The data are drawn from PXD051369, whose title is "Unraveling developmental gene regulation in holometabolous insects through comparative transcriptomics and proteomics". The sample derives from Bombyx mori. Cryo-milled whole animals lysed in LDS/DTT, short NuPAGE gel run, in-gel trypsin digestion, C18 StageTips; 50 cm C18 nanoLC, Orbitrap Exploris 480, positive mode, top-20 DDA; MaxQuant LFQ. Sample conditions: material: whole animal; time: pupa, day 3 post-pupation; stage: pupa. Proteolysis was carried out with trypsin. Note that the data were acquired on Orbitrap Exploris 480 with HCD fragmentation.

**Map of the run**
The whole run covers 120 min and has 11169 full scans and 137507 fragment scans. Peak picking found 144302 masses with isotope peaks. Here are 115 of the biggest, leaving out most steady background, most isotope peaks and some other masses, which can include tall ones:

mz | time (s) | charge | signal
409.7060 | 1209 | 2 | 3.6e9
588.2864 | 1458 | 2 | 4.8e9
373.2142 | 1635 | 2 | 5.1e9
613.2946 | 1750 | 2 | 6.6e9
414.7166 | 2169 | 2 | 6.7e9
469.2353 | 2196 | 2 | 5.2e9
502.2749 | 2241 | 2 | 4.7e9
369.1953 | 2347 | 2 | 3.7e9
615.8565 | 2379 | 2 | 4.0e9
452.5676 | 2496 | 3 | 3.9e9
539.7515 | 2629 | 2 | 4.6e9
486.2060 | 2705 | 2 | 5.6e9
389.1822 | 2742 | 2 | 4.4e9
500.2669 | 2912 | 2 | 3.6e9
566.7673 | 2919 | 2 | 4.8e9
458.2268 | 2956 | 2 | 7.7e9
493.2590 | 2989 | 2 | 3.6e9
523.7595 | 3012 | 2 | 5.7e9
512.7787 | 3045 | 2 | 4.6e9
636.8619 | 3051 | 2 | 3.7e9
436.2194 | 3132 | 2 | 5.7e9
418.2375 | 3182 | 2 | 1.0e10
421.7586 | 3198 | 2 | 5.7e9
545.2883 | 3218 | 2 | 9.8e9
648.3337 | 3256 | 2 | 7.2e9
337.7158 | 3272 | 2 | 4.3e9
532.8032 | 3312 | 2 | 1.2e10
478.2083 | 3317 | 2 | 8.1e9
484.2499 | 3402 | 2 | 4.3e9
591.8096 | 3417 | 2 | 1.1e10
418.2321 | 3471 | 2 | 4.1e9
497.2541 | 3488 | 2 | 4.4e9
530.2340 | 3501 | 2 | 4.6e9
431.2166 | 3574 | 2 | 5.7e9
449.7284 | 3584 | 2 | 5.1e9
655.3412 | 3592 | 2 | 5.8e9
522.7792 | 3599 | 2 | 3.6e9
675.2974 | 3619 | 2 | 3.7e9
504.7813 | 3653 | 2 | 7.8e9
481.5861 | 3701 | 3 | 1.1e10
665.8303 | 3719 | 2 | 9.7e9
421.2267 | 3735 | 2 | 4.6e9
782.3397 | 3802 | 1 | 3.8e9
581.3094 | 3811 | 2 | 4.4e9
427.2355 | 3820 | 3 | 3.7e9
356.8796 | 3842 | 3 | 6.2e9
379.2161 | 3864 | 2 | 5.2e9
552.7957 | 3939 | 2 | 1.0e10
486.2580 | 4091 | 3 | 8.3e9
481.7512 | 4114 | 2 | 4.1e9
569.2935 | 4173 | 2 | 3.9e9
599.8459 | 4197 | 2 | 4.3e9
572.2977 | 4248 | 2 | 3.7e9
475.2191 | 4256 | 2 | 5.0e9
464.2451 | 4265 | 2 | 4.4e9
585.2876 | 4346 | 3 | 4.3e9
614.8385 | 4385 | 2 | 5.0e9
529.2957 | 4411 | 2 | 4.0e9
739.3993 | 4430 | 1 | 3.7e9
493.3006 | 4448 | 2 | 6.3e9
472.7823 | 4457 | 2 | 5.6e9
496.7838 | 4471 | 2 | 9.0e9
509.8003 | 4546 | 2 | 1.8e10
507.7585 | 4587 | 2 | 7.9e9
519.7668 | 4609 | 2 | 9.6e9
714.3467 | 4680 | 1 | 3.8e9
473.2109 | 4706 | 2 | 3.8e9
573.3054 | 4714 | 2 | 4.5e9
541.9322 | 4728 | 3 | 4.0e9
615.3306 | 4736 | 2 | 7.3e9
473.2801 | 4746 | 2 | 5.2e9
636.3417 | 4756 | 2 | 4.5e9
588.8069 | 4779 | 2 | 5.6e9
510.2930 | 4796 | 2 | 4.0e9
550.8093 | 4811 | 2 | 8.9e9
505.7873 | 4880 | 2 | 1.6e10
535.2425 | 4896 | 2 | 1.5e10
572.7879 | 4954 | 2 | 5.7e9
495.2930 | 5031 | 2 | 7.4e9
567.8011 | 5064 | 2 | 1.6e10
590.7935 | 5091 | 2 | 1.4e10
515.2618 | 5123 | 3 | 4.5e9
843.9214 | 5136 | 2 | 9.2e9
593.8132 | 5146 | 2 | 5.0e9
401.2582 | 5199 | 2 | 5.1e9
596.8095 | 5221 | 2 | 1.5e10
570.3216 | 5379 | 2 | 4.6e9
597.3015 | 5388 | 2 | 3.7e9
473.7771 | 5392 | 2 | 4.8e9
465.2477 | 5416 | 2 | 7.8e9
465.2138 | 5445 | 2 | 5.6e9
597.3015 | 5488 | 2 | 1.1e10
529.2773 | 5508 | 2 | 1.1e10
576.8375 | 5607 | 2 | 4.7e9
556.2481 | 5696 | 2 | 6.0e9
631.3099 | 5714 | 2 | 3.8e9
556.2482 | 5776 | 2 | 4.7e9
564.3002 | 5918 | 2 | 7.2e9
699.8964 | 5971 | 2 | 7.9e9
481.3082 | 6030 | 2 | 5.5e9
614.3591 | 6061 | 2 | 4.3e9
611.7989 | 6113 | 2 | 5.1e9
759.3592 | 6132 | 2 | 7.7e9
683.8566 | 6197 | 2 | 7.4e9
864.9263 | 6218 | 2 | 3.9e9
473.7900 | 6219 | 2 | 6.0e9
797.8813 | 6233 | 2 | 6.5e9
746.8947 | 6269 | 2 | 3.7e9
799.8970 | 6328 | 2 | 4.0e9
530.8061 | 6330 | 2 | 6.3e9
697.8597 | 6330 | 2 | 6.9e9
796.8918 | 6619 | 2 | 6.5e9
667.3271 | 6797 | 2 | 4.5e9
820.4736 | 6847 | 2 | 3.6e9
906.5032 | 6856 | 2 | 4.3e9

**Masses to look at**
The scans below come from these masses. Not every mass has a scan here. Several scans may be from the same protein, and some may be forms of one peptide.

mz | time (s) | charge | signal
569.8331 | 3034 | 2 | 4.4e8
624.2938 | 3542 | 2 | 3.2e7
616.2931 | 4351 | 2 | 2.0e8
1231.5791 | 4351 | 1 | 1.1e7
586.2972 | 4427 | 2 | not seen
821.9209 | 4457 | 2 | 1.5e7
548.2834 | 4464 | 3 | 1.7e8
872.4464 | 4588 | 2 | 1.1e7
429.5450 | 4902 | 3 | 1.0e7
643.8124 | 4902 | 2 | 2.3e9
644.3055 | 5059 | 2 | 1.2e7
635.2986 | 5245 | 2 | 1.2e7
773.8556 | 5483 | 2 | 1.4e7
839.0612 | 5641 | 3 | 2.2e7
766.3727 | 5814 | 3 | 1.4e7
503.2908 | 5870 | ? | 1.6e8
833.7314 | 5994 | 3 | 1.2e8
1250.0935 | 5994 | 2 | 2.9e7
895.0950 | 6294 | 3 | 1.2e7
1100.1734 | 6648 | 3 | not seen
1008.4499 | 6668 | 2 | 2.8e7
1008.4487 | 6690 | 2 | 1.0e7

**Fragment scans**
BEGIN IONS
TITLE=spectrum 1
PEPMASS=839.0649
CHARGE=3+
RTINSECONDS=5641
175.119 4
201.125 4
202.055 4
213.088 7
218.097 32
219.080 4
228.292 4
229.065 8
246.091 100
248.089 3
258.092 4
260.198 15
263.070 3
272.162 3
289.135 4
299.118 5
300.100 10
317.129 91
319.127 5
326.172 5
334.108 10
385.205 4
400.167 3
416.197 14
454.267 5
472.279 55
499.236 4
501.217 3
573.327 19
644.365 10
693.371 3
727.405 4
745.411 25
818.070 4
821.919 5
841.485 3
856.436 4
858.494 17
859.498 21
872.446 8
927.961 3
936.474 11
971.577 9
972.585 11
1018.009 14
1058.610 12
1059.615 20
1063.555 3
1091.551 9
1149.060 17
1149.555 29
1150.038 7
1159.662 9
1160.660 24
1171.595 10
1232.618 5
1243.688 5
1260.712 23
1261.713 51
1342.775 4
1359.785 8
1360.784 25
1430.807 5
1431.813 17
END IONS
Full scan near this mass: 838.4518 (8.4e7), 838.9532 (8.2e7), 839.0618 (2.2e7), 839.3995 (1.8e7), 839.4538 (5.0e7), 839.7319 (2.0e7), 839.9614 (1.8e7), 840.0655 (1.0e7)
Rank 1: AM[Oxidation]DFYQTSLRDPAFYQLYNR [0.90]
Source protein: Sex-specific storage-protein 2 (SP2, P20613)
Annotation: 1149.555 is y18 2+ isotope, 1149.060 is y18 2+, 1018.009 is y16 2+, 936.474 is y15 2+, 1171.595 is y9, 334.108 is b3, 1091.551 is y17 2+, 872.446 is y14 2+, 821.919 is y13 2+, 856.436 is y6, 175.119 is y1, 219.080 is b2, 693.371 is y5, 927.961 is y15-NH3 2+

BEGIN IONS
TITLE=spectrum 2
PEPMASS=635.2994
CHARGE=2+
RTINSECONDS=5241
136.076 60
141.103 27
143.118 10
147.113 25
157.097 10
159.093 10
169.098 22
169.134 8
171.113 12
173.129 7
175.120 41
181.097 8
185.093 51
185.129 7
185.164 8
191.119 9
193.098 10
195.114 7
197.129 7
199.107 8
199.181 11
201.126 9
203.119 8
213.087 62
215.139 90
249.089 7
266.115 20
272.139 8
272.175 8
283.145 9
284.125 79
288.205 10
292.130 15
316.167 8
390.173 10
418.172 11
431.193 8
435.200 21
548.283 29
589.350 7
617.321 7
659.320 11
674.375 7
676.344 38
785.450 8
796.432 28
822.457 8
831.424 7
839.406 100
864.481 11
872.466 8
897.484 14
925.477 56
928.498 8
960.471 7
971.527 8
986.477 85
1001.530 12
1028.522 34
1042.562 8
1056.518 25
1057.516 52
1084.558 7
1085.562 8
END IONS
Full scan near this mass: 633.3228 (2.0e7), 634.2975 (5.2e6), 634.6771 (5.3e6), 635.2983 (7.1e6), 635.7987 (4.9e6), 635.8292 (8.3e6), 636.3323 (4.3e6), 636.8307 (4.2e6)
Rank 1: DPAFYQLYN[Ammonia-loss]R [0.75]
Source protein: Sex-specific storage-protein 2 (SP2, P20613), if the peptide is right
Annotation: 839.406 is y6, 986.477 is y7, 284.125 is b3, 213.087 is b2, 136.076 is Y immonium, 1057.516 is y8, 185.093 is a2, 175.120 is y1, 676.344 is y5, 548.283 is y4, 141.103 is int. PA-CO, 169.098 is int. PA, 435.200 is y3, 266.115 is b3-H2O, 292.130 is int. YQ, 418.172 is y3-NH3, 659.320 is y5-NH3, 272.139 is y2, 431.193 is b4, 316.167 is int. PAF

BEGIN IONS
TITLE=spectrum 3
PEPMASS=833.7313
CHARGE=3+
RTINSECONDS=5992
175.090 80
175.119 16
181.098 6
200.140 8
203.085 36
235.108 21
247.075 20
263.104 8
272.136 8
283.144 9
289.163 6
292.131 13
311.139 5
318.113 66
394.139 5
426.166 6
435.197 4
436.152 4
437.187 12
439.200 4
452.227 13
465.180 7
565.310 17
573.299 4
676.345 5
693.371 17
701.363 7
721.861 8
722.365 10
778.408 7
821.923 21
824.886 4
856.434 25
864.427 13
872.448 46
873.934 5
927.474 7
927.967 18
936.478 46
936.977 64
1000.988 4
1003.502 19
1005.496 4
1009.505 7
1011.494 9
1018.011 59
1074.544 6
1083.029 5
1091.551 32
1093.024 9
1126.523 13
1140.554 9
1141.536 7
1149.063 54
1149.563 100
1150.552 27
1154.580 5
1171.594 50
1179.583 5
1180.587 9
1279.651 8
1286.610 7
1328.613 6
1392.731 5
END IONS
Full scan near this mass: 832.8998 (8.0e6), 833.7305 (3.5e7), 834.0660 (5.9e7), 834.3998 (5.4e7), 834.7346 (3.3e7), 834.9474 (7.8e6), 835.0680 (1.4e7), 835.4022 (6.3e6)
Relative to scan 1, this peptide measures about 16.00 Da lighter. Recurring here: that scan's y6, y9, y13 2+, y14 2+, y15 2+, y16 2+, y17 2+ and y18 2+. Shifted by that mass: scan 1's b2 to 203.085, b3 to 318.113.
Rank 1: AMDFYQTSLRDPAFYQLYNR [0.99]
Source protein: Sex-specific storage-protein 2 (SP2, P20613)
Annotation: 1149.563 is y18 2+ isotope, 175.090 is a2, 318.113 is b3, 936.977 is y15 2+ isotope, 1018.011 is y16 2+, 1149.063 is y18 2+, 1171.594 is y9, 936.478 is y15 2+, 872.448 is y14 2+, 203.085 is b2, 1091.551 is y17 2+, 856.434 is y6, 821.923 is y13 2+, 235.108 is int. DF-CO, 247.075 is int. MD, 1003.502 is y7, 927.967 is y15-NH3 2+, 565.310 is y4, 693.371 is y5, 175.119 is y1, 452.227 is y3, 292.131 is int. YQ, 437.187 is a4, 722.365 is y11 2+ isotope, 1140.554 is y18-NH3 2+, 283.144 is int. FY-CO, 272.136 is y2-NH3, 263.104 is int. DF, 721.861 is y11 2+, 465.180 is b4, 778.408 is y12 2+, 1286.610 is y10, 1009.505 is y16-NH3 2+, 927.474 is y15-H2O 2+, 426.166 is int. DFY, 1074.544 is y8, 1328.613 is b11, 289.163 is y2, 1154.580 is y9-NH3, 1083.029 is y17-NH3 2+, 311.139 is int. FY, 676.345 is y5-NH3, 439.200 is int. FYQ, 435.197 is y3-NH3

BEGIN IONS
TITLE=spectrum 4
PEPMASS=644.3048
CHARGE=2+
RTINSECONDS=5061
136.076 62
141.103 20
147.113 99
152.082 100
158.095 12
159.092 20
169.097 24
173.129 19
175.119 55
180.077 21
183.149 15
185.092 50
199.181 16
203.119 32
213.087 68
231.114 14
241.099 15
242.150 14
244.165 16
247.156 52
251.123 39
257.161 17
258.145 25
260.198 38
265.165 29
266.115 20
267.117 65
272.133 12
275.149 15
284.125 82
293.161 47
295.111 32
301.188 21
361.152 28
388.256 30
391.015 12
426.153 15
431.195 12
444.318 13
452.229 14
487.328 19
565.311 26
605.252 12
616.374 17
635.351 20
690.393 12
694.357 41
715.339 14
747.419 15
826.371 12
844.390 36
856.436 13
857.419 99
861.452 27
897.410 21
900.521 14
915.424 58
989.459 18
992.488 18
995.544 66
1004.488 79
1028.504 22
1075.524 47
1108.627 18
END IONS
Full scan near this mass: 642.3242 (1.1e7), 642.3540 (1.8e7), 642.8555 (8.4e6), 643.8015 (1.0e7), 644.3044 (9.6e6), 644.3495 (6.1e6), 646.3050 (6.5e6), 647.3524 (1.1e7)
Relative to scan 3, the neutral mass is about 1211.58 Da lighter. The peaks in common include scan 3's y1, y3 and y4.
Rank 1: DPAFYQ[Deamidated]LYNR [0.98]
Source protein: Sex-specific storage-protein 2 (SP2, P20613)
Annotation: 857.419 is y6, 284.125 is b3, 1004.488 is y7, 213.087 is b2, 136.076 is Y immonium, 175.119 is y1, 185.092 is a2, 1075.524 is y8, 694.357 is y5, 565.311 is y4, 266.115 is b3-H2O, 452.229 is y3, 431.195 is b4, 272.133 is y2-NH3, 158.095 is y1-NH3

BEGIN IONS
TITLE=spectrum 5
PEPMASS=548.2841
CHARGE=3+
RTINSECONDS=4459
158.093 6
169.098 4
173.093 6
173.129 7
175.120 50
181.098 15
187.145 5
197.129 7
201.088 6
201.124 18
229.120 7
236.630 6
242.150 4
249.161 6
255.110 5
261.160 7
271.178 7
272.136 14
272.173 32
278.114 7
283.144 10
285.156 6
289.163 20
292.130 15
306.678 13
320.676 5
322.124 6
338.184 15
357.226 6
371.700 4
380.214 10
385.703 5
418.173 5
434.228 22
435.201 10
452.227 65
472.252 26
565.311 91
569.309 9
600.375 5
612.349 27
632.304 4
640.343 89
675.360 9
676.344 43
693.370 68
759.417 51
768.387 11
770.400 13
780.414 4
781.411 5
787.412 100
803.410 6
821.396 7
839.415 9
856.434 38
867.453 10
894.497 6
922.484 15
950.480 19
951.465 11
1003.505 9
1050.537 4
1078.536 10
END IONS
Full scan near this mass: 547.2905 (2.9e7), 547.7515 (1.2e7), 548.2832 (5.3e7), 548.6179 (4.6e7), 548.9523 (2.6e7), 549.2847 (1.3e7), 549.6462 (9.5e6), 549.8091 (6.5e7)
Compared with scan 3, this peptide measures about 856.34 Da lighter. The peaks in common include scan 3's y1, y2, y3, y4, y5, y6 and y7.
Rank 1: SLRDPAFYQLYNR [0.99]
Source protein: Sex-specific storage-protein 2 (SP2, P20613)
Annotation: 787.412 is b7, 565.311 is y4, 640.343 is b6, 693.370 is y5, 452.227 is y3, 759.417 is a7, 175.120 is y1, 676.344 is y5-NH3, 856.434 is y6, 612.349 is a6, 472.252 is b4, 289.163 is y2, 950.480 is b8, 201.124 is b2, 292.130 is int. YQ, 922.484 is a8, 272.136 is y2-NH3, 435.201 is y3-NH3, 1078.536 is b9, 1003.505 is y7, 569.309 is b5, 839.415 is y6-NH3, 173.129 is a2, 278.114 is int. YN, 236.630 is b4 2+, 158.093 is y1-NH3, 357.226 is b3, 285.156 is b5 2+, 320.676 is b6 2+, 169.098 is int. PA, 1050.537 is a9, 242.150 is int. QL

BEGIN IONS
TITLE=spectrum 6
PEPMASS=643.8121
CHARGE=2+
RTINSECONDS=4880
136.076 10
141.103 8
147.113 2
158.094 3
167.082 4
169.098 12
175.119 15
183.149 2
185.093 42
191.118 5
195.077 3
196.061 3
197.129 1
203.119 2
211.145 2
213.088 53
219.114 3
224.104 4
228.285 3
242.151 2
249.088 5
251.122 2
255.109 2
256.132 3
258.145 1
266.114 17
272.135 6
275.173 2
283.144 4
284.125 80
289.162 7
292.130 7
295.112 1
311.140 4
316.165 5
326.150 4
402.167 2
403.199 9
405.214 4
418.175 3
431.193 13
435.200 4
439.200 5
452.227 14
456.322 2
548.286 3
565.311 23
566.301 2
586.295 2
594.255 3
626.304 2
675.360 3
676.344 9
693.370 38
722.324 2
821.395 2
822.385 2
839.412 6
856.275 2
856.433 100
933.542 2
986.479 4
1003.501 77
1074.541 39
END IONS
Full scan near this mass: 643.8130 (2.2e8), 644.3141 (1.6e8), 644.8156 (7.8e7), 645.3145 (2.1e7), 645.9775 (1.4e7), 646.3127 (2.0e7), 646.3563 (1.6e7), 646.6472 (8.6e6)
Against scan 4, the neutral mass is about 0.99 Da lighter. The peaks in common include that scan's b2, b3, b4, y1, y3 and y4. Moved by the same mass: that scan's y5 to 693.370, y6 to 856.433, y7 to 1003.501, y8 to 1074.541.
Rank 1: DPAFYQLYNR [0.99]
Source protein: Sex-specific storage-protein 2 (SP2, P20613)
Annotation: 856.433 is y6, 284.125 is b3, 1003.501 is y7, 213.088 is b2, 185.093 is a2, 1074.541 is y8, 693.370 is y5, 565.311 is y4, 266.114 is b3-H2O, 175.119 is y1, 452.227 is y3, 431.193 is b4, 169.098 is int. PA, 136.076 is Y immonium, 676.344 is y5-NH3, 403.199 is a4, 141.103 is int. PA-CO, 292.130 is int. YQ, 289.162 is y2, 272.135 is y2-NH3, 839.412 is y6-NH3, 316.165 is int. PAF, 439.200 is int. FYQ, 191.118 is int. AF-CO, 435.200 is y3-NH3, 986.479 is y7-NH3, 283.144 is int. FY-CO, 405.214 is int. YQL, 311.140 is int. FY, 256.132 is a3, 594.255 is b5, 548.286 is y4-NH3, 195.077 is b2-H2O, 219.114 is int. AF, 158.094 is y1-NH3, 586.295 is y9 2+, 242.151 is int. QL

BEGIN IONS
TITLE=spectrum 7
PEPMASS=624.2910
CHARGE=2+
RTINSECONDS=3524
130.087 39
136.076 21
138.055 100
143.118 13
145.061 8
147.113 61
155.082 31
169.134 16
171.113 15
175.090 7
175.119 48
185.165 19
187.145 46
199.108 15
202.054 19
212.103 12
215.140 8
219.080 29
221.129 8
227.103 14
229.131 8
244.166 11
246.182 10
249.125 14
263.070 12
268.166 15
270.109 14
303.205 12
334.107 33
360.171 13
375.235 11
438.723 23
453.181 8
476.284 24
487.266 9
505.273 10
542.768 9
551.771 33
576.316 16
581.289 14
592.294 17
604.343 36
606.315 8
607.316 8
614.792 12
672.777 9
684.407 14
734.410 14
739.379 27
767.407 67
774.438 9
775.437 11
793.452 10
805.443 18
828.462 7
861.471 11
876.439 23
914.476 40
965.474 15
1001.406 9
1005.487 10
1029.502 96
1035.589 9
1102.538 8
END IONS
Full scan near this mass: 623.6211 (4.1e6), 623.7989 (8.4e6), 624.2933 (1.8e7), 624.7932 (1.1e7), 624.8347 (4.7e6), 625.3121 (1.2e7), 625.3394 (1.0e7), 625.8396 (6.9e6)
Against scan 1, this peptide measures about 1267.61 Da lighter. Shared peaks include scan 1's b2, b3 and y1.
Rank 1: AM[Oxidation]DFYQTSLR [0.99]
Source protein: Sex-specific storage-protein 2 (SP2, P20613)
Annotation: 1029.502 is y8, 767.407 is y6, 175.119 is y1, 914.476 is y7, 604.343 is y5, 334.107 is b3, 155.082 is b2-CH4SO, 219.080 is b2, 476.284 is y4, 136.076 is Y immonium, 592.294 is prec-CH4SO 2+, 270.109 is b3-CH4SO, 375.235 is y3

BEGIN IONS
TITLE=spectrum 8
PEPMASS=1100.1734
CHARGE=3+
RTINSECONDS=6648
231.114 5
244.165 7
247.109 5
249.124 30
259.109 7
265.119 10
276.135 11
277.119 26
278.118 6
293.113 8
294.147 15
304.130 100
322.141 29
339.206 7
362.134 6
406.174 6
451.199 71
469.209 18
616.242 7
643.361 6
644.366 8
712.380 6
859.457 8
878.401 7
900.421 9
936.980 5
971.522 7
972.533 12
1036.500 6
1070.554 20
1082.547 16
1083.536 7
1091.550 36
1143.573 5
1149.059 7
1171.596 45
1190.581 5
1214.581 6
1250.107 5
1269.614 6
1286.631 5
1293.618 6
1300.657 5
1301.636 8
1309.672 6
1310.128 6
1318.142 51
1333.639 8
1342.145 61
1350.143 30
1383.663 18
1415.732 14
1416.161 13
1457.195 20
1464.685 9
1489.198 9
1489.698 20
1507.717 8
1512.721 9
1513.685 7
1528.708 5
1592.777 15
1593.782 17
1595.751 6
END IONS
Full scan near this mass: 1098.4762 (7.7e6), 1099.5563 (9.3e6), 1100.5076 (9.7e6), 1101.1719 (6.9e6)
Rank 1: [Carbamidomethyl]-YTFM[Oxidation]PSAMDFYQTSLRDPAFYQLYNR [0.40]
Source protein: Sex-specific storage-protein 2 (SP2, P20613), if the peptide is right
Annotation: 304.130 is b2-H2O, 451.199 is b3-H2O, 1342.145 is y22 2+, 1171.596 is y9, 1091.550 is y17 2+, 249.124 is int. TF, 322.141 is b2, 1489.698 is y24 2+ isotope, 1457.195 is y24-CH4SO 2+, 469.209 is b3, 1082.547 is y17-H2O 2+, 294.147 is a2, 1489.198 is y24 2+, 1333.639 is y22-NH3 2+, 1149.059 is y18 2+, 616.242 is b4, 1293.618 is y21 2+, 1269.614 is y10-NH3, 1214.581 is y19 2+, 278.118 is int. YN, 1250.107 is y20 2+, 231.114 is int. TF-H2O, 1286.631 is y10

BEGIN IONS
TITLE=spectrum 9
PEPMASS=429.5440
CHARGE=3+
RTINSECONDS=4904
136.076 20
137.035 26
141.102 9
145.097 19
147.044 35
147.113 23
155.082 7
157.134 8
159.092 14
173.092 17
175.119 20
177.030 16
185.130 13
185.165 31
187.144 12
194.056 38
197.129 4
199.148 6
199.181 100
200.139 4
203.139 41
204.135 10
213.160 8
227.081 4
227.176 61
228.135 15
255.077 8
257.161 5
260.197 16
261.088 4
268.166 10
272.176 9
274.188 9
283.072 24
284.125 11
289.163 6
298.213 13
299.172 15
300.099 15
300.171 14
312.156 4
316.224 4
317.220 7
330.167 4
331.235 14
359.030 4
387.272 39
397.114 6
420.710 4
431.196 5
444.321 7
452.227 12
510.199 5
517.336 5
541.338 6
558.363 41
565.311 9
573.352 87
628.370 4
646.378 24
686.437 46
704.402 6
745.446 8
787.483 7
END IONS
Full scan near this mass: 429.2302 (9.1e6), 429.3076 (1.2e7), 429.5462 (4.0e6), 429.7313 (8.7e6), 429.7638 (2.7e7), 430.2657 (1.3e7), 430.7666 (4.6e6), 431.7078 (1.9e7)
Same neutral mass as scan 6, at another charge and at about the same time. Shared peaks include that scan's b3, b4, y1, y2, y3 and y4.
Rank 1: DPAFYQLYNR [0.90]
Source protein: Sex-specific storage-protein 2 (SP2, P20613)
Annotation: 136.076 is Y immonium, 175.119 is y1, 452.227 is y3, 284.125 is b3, 565.311 is y4, 289.163 is y2, 431.196 is b4
Probably mixed in: ATLWIVR [z=2] - 173.092 is b2, 274.188 is y2, 387.272 is y3, 573.352 is y4, 686.437 is y5, 787.483 is y6

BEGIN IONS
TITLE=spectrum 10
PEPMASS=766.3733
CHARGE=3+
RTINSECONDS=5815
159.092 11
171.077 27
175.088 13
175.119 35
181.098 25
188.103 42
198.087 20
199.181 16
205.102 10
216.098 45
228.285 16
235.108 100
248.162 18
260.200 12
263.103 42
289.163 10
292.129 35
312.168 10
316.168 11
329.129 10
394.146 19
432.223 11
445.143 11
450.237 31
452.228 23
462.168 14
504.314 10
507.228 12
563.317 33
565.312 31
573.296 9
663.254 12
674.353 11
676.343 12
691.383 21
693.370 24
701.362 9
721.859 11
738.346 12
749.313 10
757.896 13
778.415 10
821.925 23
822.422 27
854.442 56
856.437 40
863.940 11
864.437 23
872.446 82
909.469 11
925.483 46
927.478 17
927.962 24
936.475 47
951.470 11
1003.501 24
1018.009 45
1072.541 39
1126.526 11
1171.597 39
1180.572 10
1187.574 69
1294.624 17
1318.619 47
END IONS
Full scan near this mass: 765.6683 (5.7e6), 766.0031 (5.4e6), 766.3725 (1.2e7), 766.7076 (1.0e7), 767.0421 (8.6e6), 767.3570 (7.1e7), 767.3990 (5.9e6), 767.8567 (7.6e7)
Relative to scan 3, the neutral mass is about 202.07 Da lighter. Recurring here: scan 3's y7, y9, y11 2+, y12 2+, y13 2+, y14 2+, y15 2+ and y16 2+. Shifted by that mass: scan 3's b4 to 263.103 (b2 here), b11 to 1126.526 (b9 here).
Rank 1: DFYQTSLRDPAFYQLYNR [0.99]
Source protein: Sex-specific storage-protein 2 (SP2, P20613)
Annotation: 235.108 is a2, 872.446 is y14 2+, 936.475 is y15 2+, 1018.009 is y16 2+, 263.103 is b2, 856.437 is y6, 1171.597 is y9, 175.119 is y1, 292.129 is int. YQ, 565.312 is y4, 822.422 is y13 2+ isotope, 1003.501 is y7, 693.370 is y5, 927.962 is y15-NH3 2+, 452.228 is y3, 821.925 is y13 2+, 927.478 is y15-H2O 2+, 1294.624 is b11, 676.343 is y5-NH3, 316.168 is int. PAF, 721.859 is y11 2+, 1126.526 is b9, 863.940 is y14-NH3 2+, 289.163 is y2, 778.415 is y12 2+

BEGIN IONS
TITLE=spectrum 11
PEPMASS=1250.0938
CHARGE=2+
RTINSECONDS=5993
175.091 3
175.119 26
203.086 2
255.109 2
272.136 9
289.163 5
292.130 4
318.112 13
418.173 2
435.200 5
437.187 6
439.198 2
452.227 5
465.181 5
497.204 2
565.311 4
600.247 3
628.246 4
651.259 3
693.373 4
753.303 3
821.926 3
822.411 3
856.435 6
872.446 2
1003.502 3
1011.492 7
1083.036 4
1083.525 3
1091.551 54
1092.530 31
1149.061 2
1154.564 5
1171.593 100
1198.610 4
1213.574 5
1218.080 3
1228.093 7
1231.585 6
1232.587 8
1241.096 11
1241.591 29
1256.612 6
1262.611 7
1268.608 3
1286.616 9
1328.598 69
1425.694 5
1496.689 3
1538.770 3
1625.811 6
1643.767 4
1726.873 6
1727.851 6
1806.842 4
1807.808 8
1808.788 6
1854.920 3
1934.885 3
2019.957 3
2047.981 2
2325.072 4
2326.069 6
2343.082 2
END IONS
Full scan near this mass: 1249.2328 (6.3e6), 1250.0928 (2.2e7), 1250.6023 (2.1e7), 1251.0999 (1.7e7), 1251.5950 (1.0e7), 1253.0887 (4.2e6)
Same neutral mass as scan 3, in a different charge state and at about the same time. Shared peaks include that scan's y6, y7, y9, y10, y13 2+, y14 2+, y17 2+ and y18 2+.
Rank 1: AMDFYQTSLRDPAFYQLYNR [0.99]
Source protein: Sex-specific storage-protein 2 (SP2, P20613)
Annotation: 1171.593 is y9, 1328.598 is b11, 1091.551 is y17 2+, 1241.591 is prec-NH3 2+, 175.119 is y1, 318.112 is b3, 1241.096 is prec-H2O 2+, 1286.616 is y10, 272.136 is y2-NH3, 2326.069 is b19 isotope, 1726.873 is y14-NH3, 1625.811 is y13-NH3, 437.187 is a4, 856.435 is y6, 452.227 is y3, 1213.574 is b10, 435.200 is y3-NH3, 1154.564 is y9-NH3, 465.181 is b4, 289.163 is y2, 1425.694 is y11-NH3, 292.130 is int. YQ, 565.311 is y4, 2325.072 is b19, 1643.767 is b14, 628.246 is b5, 1083.036 is y17-NH3 2+, 693.373 is y5, 1934.885 is b16, 175.091 is a2, 1003.502 is y7, 1268.608 is y10-H2O, 1496.689 is b13, 600.247 is a5, 1854.920 is y15-NH3, 1538.770 is y12-NH3, 821.926 is y13 2+, 1149.061 is y18 2+, 872.446 is y14 2+, 203.086 is b2, 2047.981 is b17, 439.198 is int. FYQ

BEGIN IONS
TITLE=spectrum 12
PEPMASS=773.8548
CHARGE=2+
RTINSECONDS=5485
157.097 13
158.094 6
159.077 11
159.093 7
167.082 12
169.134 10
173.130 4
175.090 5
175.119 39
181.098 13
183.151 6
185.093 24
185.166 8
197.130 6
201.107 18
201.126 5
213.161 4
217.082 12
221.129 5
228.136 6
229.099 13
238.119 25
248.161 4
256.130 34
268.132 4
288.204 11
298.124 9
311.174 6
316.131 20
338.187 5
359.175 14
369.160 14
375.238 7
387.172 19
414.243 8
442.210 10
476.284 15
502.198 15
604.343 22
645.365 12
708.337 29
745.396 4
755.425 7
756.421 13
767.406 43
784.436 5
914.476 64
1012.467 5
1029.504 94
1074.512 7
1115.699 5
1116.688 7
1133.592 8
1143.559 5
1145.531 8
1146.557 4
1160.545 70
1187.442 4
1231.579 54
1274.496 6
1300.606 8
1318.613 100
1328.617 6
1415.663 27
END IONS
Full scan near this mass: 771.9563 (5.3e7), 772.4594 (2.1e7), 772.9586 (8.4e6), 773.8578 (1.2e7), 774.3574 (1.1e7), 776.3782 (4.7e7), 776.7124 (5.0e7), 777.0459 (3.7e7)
Against scan 7, this peptide measures about 299.13 Da heavier. Shared peaks include scan 7's y1, y3, y4, y5, y6, y7 and y8.
Rank 1: MPSAMDFYQTSLR [0.99]
Source protein: Sex-specific storage-protein 2 (SP2, P20613)
Annotation: 1318.613 is y11, 1029.504 is y8, 1160.545 is y9, 914.476 is y7, 1231.579 is y10, 767.406 is y6, 175.119 is y1, 256.130 is int. PSA, 708.337 is y12 2+, 1415.663 is y12, 238.119 is int. PSA-H2O, 185.093 is int. PS, 604.343 is y5, 316.131 is b3, 387.172 is b4, 201.107 is a2, 476.284 is y4, 502.198 is int. PSAMD, 359.175 is a4, 369.160 is b4-H2O, 157.097 is int. PS-CO, 229.099 is b2, 167.082 is int. PS-H2O, 288.204 is y2, 159.077 is int. SA, 298.124 is b3-H2O, 1300.606 is y11-H2O, 375.238 is y3, 158.094 is y1-NH3, 201.126 is int. SL, 1012.467 is y8-NH3, 173.130 is int. SL-CO

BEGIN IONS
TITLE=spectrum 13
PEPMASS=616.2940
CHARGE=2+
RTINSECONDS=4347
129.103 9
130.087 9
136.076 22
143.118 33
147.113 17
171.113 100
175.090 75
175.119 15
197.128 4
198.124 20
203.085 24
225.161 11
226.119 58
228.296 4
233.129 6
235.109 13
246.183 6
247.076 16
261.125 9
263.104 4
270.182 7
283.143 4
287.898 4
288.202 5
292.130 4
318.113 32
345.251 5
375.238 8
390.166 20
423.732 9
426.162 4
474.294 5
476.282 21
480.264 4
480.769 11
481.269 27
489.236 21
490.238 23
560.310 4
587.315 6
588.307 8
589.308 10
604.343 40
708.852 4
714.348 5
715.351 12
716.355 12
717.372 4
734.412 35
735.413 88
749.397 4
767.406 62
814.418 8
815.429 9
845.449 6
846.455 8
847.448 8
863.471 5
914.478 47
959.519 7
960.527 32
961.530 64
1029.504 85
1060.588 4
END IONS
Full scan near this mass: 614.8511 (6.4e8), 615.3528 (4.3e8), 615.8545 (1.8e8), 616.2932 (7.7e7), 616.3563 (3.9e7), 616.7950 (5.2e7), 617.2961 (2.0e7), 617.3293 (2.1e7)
Relative to scan 7, the neutral mass is about 15.99 Da lighter. Shared peaks include scan 7's y1, y3, y4, y5, y6, y7 and y8. Shifted by that mass: scan 7's b2 to 203.085, b3 to 318.113.
Rank 1: AMDFYQTSLR [0.99]
Source protein: Sex-specific storage-protein 2 (SP2, P20613)
Annotation: 1029.504 is y8, 175.090 is a2, 767.406 is y6, 914.478 is y7, 604.343 is y5, 318.113 is b3, 203.085 is b2, 136.076 is Y immonium, 476.282 is y4, 175.119 is y1, 375.238 is y3, 587.315 is y5-NH3, 288.202 is y2, 749.397 is y6-H2O

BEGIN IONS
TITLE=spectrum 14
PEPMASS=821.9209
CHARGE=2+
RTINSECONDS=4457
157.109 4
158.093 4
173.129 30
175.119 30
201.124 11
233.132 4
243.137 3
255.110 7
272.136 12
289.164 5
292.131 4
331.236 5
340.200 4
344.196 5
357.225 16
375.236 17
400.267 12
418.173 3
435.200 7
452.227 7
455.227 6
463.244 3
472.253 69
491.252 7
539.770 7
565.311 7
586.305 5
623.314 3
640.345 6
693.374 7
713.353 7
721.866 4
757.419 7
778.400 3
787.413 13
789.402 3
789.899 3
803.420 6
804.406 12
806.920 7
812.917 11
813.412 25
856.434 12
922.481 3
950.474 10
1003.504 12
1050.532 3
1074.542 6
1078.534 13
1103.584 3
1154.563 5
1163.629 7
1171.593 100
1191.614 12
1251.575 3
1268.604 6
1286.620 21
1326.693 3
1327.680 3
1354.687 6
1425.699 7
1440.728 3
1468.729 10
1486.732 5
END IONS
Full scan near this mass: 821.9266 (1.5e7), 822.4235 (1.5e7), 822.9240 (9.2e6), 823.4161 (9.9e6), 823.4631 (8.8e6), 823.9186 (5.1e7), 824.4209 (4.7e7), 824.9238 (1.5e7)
The same neutral mass as scan 5, at another charge and at about the same time. Shared peaks include that scan's b9, y1, y2, y3, y4, y5, y6 and y7.
Rank 1: SLRDPAFYQLYNR [0.99]
Source protein: Sex-specific storage-protein 2 (SP2, P20613)
Annotation: 1171.593 is y9, 472.253 is b4, 175.119 is y1, 173.129 is a2, 813.412 is prec-NH3 2+, 1286.620 is y10, 357.225 is b3, 787.413 is b7, 1078.534 is b9, 272.136 is y2-NH3, 1191.614 is b10, 856.434 is y6, 1003.504 is y7, 812.917 is prec-H2O 2+, 201.124 is b2, 1468.729 is b12, 950.474 is b8, 1163.629 is a10, 539.770 is b9 2+, 713.353 is y11-NH3 2+, 452.227 is y3, 693.374 is y5, 1425.699 is y11-NH3, 565.311 is y4, 435.200 is y3-NH3, 1074.542 is y8, 455.227 is b4-NH3, 1354.687 is b11, 640.345 is b6, 1268.604 is y10-H2O, 586.305 is y9 2+, 1154.563 is y9-NH3, 289.164 is y2, 158.093 is y1-NH3, 340.200 is b3-NH3, 157.109 is y1-H2O, 721.866 is y11 2+, 292.131 is int. YQ, 623.314 is b6-NH3, 1440.728 is a12, 922.481 is a8, 1326.693 is a11, 778.400 is y12 2+

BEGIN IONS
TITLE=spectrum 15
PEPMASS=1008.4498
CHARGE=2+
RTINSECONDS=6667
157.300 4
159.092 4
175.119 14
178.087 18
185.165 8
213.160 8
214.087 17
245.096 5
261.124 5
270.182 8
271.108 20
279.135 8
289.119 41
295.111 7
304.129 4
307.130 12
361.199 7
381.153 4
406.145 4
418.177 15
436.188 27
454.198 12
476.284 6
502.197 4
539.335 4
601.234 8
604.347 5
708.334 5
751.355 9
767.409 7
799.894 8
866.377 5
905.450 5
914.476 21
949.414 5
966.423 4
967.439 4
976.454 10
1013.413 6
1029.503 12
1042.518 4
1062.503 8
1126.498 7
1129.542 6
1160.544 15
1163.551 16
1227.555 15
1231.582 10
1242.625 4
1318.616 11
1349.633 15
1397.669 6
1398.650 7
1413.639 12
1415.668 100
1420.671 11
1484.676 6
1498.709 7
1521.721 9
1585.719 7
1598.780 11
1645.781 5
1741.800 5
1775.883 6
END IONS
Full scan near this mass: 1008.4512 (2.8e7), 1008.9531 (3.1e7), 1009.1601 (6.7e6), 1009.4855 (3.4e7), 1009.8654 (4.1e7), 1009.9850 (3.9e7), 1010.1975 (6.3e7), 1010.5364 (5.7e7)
Compared with scan 7, the neutral mass is about 768.32 Da heavier. Shared peaks include that scan's y1, y4, y5, y6, y7 and y8.
Rank 1: [Acetyl]-YTFM[Oxidation]PSAMDFYQTSLR [0.85]
Source protein: Sex-specific storage-protein 2 (SP2, P20613)
Annotation: 1415.668 is y12, 289.119 is b2-H2O, 436.188 is b3-H2O, 914.476 is y7, 178.087 is a1, 1160.544 is y9, 175.119 is y1, 307.130 is b2, 1029.503 is y8, 454.198 is b3, 1318.616 is y11, 976.454 is prec-CH4SO 2+, 1231.582 is y10, 601.234 is b4, 279.135 is a2, 295.111 is int. FM[Oxidation], 1498.709 is y13-CH4SO, 767.409 is y6, 1398.650 is y12-NH3, 476.284 is y4, 604.347 is y5, 708.334 is y12 2+, 245.096 is int. M[Oxidation]P, 1645.781 is y14-CH4SO, 502.197 is int. PSAMD

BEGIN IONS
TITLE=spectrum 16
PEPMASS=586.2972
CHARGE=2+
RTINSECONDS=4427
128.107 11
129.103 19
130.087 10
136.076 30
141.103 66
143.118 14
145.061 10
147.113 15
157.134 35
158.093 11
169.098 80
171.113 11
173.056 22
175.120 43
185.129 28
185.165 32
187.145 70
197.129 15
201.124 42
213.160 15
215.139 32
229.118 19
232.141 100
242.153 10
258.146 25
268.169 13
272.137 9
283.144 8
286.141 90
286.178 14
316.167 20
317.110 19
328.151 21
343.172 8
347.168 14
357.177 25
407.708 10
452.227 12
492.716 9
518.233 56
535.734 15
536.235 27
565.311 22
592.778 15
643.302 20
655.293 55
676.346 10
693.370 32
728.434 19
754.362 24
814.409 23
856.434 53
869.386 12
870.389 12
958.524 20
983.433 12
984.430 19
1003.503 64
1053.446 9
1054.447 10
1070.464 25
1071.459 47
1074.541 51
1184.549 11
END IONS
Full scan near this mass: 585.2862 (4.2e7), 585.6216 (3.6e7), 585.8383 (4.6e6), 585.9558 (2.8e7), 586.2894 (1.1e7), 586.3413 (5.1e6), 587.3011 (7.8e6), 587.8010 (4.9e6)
Relative to scan 6, the neutral mass is about 115.03 Da lighter. The peaks in common include that scan's y1, y3, y4, y5, y6, y7 and y8. Moved by the same mass: that scan's b3 to 169.098 (b2 here), b4 to 316.167 (b3 here).
Rank 1: PAFYQLYNR [0.99]
Source protein: Sex-specific storage-protein 2 (SP2, P20613)
Annotation: 169.098 is b2, 141.103 is a2, 1003.503 is y7, 856.434 is y6, 1074.541 is y8, 175.120 is y1, 693.370 is y5, 136.076 is Y immonium, 565.311 is y4, 316.167 is b3, 452.227 is y3, 158.093 is y1-NH3, 676.346 is y5-NH3, 272.137 is y2-NH3

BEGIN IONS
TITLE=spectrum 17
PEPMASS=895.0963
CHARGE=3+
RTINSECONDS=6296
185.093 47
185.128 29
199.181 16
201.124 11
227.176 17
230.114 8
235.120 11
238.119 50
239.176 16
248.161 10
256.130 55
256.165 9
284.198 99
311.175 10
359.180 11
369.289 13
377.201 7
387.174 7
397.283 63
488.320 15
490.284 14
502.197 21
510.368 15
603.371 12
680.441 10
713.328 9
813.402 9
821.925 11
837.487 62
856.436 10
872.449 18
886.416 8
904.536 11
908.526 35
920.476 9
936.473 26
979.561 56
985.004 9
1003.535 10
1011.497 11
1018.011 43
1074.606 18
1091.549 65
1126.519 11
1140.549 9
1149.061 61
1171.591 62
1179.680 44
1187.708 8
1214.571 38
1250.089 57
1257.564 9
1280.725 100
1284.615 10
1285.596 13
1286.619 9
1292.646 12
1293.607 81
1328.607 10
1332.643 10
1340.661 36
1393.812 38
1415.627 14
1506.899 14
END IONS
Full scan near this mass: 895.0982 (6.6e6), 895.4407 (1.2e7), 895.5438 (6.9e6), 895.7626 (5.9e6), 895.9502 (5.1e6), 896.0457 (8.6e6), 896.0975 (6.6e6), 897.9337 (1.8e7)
Compared with scan 11, this peptide measures about 184.09 Da heavier. Recurring here: scan 11's y6, y9, y10, y13 2+, y14 2+, y17 2+ and y18 2+. Moved by the same mass: that scan's b2 to 387.174 (b4 here), b3 to 502.197 (b5 here).
Rank 1: PSAMDFYQTSLRDPAFYQLYNR [0.99]
Source protein: Sex-specific storage-protein 2 (SP2, P20613)
Annotation: 1293.607 is y21 2+, 1091.549 is y17 2+, 1171.591 is y9, 1149.061 is y18 2+, 1250.089 is y20 2+, 256.130 is b3, 238.119 is b3-H2O, 185.093 is b2, 1018.011 is y16 2+, 1214.571 is y19 2+, 936.473 is y15 2+, 502.197 is b5, 872.449 is y14 2+, 201.124 is int. SL, 821.925 is y13 2+, 856.436 is y6, 1284.615 is y21-H2O 2+, 1286.619 is y10, 1140.549 is y18-NH3 2+, 813.402 is y13-NH3 2+, 230.114 is int. QT, 387.174 is b4

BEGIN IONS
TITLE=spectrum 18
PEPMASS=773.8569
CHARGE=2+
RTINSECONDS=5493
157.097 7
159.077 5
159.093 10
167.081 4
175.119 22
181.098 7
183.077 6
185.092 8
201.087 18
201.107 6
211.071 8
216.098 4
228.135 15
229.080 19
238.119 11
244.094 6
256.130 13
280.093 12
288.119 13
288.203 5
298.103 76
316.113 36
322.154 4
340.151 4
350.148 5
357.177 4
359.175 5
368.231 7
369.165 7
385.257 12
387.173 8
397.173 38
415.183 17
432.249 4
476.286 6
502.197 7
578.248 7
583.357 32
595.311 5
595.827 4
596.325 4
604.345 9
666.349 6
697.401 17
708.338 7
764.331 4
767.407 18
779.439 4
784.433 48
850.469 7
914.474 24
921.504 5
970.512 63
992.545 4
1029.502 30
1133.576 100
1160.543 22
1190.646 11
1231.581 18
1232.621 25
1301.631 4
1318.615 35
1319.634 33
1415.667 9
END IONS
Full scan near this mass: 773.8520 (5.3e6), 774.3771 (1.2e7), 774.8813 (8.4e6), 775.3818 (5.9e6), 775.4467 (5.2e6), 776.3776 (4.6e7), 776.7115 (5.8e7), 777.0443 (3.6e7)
The same precursor as scan 12 and at about the same time. Shared peaks include that scan's y6, y7, y8, y9, y10, y11, y12 and y12 2+.
Rank 1: MPSAMDFYQTSLR [0.99]
Source protein: Sex-specific storage-protein 2 (SP2, P20613)
Annotation: 1318.615 is y11, 1029.502 is y8, 914.474 is y7, 1160.543 is y9, 175.119 is y1, 1231.581 is y10, 767.407 is y6, 256.130 is int. PSA, 238.119 is int. PSA-H2O, 1415.667 is y12, 604.345 is y5, 387.173 is b4, 708.338 is y12 2+, 502.197 is int. PSAMD, 476.286 is y4, 201.107 is a2, 288.203 is y2, 359.175 is a4

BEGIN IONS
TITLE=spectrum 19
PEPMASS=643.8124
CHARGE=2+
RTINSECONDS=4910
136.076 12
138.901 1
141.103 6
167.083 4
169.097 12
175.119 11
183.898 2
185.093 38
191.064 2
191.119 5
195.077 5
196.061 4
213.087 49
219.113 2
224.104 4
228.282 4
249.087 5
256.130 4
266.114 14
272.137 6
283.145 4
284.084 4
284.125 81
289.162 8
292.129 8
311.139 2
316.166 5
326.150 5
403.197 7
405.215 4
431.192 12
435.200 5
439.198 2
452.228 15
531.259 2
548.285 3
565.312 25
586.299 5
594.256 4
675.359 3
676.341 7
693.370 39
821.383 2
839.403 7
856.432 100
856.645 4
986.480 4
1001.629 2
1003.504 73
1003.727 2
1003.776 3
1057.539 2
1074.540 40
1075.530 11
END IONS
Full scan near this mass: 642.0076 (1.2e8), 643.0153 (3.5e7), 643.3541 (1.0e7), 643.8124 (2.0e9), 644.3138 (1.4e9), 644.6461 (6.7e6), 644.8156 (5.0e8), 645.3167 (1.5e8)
The same neutral mass as scan 9, at another charge and at about the same time. Recurring here: that scan's b3, b4, y1, y2, y3 and y4.
Rank 1: DPAFYQLYNR [0.99]
Source protein: Sex-specific storage-protein 2 (SP2, P20613)
Annotation: 856.432 is y6, 284.125 is b3, 1003.504 is y7, 213.087 is b2, 1074.540 is y8, 693.370 is y5, 185.093 is a2, 565.312 is y4, 452.228 is y3, 266.114 is b3-H2O, 431.192 is b4, 136.076 is Y immonium, 169.097 is int. PA, 175.119 is y1, 292.129 is int. YQ, 289.162 is y2, 403.197 is a4, 676.341 is y5-NH3, 839.403 is y6-NH3, 272.137 is y2-NH3, 141.103 is int. PA-CO, 191.119 is int. AF-CO, 435.200 is y3-NH3, 195.077 is b2-H2O, 316.166 is int. PAF, 586.299 is y9 2+, 256.130 is a3, 986.480 is y7-NH3, 405.215 is int. YQL, 594.256 is b5, 283.145 is int. FY-CO, 548.285 is y4-NH3, 311.139 is int. FY, 219.113 is int. AF, 439.198 is int. FYQ

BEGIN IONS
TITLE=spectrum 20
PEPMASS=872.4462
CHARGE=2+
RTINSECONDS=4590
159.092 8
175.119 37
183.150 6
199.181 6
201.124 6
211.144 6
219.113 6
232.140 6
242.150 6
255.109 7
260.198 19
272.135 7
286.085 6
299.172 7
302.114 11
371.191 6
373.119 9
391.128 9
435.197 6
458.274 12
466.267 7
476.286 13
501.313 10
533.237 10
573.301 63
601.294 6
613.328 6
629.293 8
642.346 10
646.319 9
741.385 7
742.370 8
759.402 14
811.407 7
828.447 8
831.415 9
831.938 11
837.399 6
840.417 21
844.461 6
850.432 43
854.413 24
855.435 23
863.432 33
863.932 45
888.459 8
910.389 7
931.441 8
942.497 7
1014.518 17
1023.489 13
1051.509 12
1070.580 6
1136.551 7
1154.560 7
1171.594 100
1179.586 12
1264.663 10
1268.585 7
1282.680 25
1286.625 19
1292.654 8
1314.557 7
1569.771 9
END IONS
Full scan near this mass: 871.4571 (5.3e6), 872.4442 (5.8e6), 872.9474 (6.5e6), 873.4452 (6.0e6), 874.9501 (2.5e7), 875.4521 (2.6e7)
Relative to scan 5, the neutral mass is about 101.05 Da heavier. Shared peaks include scan 5's y1. Shifted by that mass, divided by the ion's charge: that scan's b3 to 458.274 (b4 here), b4 to 573.301 (b5 here), b6 to 741.385 (b7 here), b6 2+ to 371.191 (b7 2+ here), b7 to 888.459 (b8 here).
Rank 1: TSLRDPAFYQLYNR [0.99]
Source protein: Sex-specific storage-protein 2 (SP2, P20613)
Annotation: 1171.594 is y9, 573.301 is b5, 863.932 is prec-NH3 2+, 175.119 is y1, 863.432 is prec-H2O 2+, 1286.625 is y10, 1179.586 is b10, 458.274 is b4, 1051.509 is b9, 1264.663 is a11, 1569.771 is b13, 1292.654 is b11, 888.459 is b8, 741.385 is b7, 1154.560 is y9-NH3, 1268.585 is y10-H2O, 272.135 is y2-NH3, 242.150 is int. QL, 219.113 is int. AF, 435.197 is y3-NH3, 201.124 is int. SL, 371.191 is b7 2+

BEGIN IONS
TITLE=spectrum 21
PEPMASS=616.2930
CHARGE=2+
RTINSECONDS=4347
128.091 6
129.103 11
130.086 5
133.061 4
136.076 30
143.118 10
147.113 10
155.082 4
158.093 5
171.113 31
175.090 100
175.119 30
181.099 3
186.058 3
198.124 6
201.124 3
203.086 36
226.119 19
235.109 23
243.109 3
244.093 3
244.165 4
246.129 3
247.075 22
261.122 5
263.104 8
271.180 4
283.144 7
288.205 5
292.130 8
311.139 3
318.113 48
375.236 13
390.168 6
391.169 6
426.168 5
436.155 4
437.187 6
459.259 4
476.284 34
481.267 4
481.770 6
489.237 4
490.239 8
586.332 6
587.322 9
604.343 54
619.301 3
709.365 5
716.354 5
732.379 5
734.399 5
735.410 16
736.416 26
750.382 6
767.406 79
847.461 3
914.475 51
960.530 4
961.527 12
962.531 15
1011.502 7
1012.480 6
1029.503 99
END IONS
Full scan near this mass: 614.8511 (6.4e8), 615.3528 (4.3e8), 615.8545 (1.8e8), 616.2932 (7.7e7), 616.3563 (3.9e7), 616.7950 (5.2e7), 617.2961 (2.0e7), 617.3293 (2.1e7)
Same precursor as scan 13 and at about the same time. The peaks in common include scan 13's y1, y2, y3, y4, y5, y6, y7 and y8.
Rank 1: AMDFYQTSLR [0.99]
Source protein: Sex-specific storage-protein 2 (SP2, P20613)
Annotation: 175.090 is a2, 1029.503 is y8, 767.406 is y6, 604.343 is y5, 914.475 is y7, 318.113 is b3, 203.086 is b2, 476.284 is y4, 175.119 is y1, 136.076 is Y immonium, 235.109 is int. DF-CO, 247.075 is int. MD, 375.236 is y3, 587.322 is y5-NH3, 263.104 is int. DF, 292.130 is int. YQ, 283.144 is int. FY-CO, 1011.502 is y8-H2O, 586.332 is y5-H2O, 1012.480 is y8-NH3, 750.382 is y6-NH3, 288.205 is y2, 158.093 is y1-NH3, 426.168 is int. DFY, 271.180 is y2-NH3, 459.259 is y4-NH3, 201.124 is int. SL, 311.139 is int. FY

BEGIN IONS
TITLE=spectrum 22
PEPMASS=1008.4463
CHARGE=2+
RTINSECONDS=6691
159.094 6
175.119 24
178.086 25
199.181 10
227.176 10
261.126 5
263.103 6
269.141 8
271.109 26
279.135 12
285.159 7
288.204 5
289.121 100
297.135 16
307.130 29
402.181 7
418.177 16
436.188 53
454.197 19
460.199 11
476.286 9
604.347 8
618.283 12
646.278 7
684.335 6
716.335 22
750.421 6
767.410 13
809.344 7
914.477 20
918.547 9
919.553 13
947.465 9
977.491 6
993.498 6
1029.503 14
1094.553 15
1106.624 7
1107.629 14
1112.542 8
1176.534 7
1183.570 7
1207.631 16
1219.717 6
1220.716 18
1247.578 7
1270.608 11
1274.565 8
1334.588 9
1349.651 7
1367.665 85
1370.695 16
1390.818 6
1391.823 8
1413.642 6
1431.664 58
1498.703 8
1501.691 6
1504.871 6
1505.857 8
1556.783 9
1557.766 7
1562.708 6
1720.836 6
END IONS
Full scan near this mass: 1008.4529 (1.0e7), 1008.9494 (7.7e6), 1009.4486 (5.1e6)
Same precursor as scan 15 and at about the same time. A modification may sit on another residue here, which would move the fragments between the two sites. Recurring here: that scan's b2, b3, y1, y4, y5, y6, y7 and y8.
Rank 1: [Acetyl]-YTFMPSAM[Oxidation]DFYQTSLR [0.85]
Source protein: Sex-specific storage-protein 2 (SP2, P20613)
Annotation: 289.121 is b2-H2O, 1367.665 is y12-CH4SO, 1431.664 is y12, 436.188 is b3-H2O, 307.130 is b2, 178.086 is a1, 175.119 is y1, 716.335 is y12 2+, 914.477 is y7, 454.197 is b3, 1029.503 is y8, 767.410 is y6, 279.135 is a2, 1270.608 is y11-CH4SO, 476.286 is y4, 1498.703 is y13-CH4SO, 1112.542 is y9-CH4SO, 604.347 is y5, 1176.534 is y9, 1247.578 is y10, 1413.642 is y12-H2O, 684.335 is y12-CH4SO 2+, 263.103 is int. DF, 1562.708 is y13, 288.204 is y2

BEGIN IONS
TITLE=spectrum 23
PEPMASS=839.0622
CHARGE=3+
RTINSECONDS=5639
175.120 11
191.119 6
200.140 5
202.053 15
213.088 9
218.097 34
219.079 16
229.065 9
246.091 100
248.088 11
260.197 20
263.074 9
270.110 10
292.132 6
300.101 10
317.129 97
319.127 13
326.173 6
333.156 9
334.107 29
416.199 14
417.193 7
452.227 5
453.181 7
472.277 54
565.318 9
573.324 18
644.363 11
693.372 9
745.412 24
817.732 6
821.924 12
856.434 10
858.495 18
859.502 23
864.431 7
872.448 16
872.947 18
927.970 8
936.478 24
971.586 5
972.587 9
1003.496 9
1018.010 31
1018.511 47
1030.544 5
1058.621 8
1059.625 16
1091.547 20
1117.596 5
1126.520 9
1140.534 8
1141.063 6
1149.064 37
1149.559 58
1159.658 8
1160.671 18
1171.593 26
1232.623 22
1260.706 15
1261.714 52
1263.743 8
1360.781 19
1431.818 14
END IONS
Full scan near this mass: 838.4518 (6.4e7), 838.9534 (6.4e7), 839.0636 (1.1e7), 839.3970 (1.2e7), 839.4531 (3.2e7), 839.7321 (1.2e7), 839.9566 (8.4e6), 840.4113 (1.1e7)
Same precursor as scan 1 and at about the same time. Shared peaks include that scan's y6, y9, y13 2+, y14 2+, y15 2+, y16 2+, y17 2+ and y18 2+.
Rank 1: AM[Oxidation]DFYQTSLRDPAFYQLYNR [0.99]
Source protein: Sex-specific storage-protein 2 (SP2, P20613)
Annotation: 1149.559 is y18 2+ isotope, 1018.511 is y16 2+ isotope, 1149.064 is y18 2+, 1018.010 is y16 2+, 334.107 is b3, 1171.593 is y9, 936.478 is y15 2+, 1091.547 is y17 2+, 872.947 is y14 2+ isotope, 219.079 is b2, 872.448 is y14 2+, 821.924 is y13 2+, 175.120 is y1, 856.434 is y6, 270.110 is b3-CH4SO, 1003.496 is y7, 565.318 is y4, 693.372 is y5, 927.970 is y15-NH3 2+, 1140.534 is y18-NH3 2+, 817.732 is prec-CH4SO 3+, 452.227 is y3

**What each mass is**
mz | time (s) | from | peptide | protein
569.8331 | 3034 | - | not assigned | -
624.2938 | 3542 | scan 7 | AM[Oxidation]DFYQTSLR | SP2
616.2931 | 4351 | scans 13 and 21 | AMDFYQTSLR | SP2
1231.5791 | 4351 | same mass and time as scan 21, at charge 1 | AMDFYQTSLR | SP2
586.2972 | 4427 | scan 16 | PAFYQLYNR | SP2
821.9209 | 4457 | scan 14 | SLRDPAFYQLYNR | SP2
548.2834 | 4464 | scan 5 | SLRDPAFYQLYNR | SP2
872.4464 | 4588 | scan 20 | TSLRDPAFYQLYNR | SP2
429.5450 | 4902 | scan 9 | DPAFYQLYNR | SP2
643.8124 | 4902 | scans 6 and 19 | DPAFYQLYNR | SP2
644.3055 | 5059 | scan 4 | DPAFYQ[Deamidated]LYNR | SP2
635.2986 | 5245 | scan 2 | DPAFYQLYN[Ammonia-loss]R (uncertain) | SP2, if the peptide is right
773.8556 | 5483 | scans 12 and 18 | MPSAMDFYQTSLR | SP2
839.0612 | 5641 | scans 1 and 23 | AM[Oxidation]DFYQTSLRDPAFYQLYNR | SP2
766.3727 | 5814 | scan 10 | DFYQTSLRDPAFYQLYNR | SP2
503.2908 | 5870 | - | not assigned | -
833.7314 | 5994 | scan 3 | AMDFYQTSLRDPAFYQLYNR | SP2
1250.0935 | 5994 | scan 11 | AMDFYQTSLRDPAFYQLYNR | SP2
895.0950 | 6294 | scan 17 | PSAMDFYQTSLRDPAFYQLYNR | SP2
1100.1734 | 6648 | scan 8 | [Carbamidomethyl]-YTFM[Oxidation]PSAMDFYQTSLRDPAFYQLYNR (only a guess) | SP2, if the peptide is right
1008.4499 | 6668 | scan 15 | [Acetyl]-YTFM[Oxidation]PSAMDFYQTSLR | SP2
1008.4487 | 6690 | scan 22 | [Acetyl]-YTFMPSAM[Oxidation]DFYQTSLR | SP2

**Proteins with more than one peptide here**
- Scans 1, 3, 4, 5, 6, 7, 9, 10, 11, 12, 13, 14, 15, 16, 17, 18, 19, 20, 21, 22 and 23: 10 peptides of Sex-specific storage-protein 2 (SP2, P20613). These scans cover residues 408-433 of its 704 residues. Scans 2 and 8 may belong here too.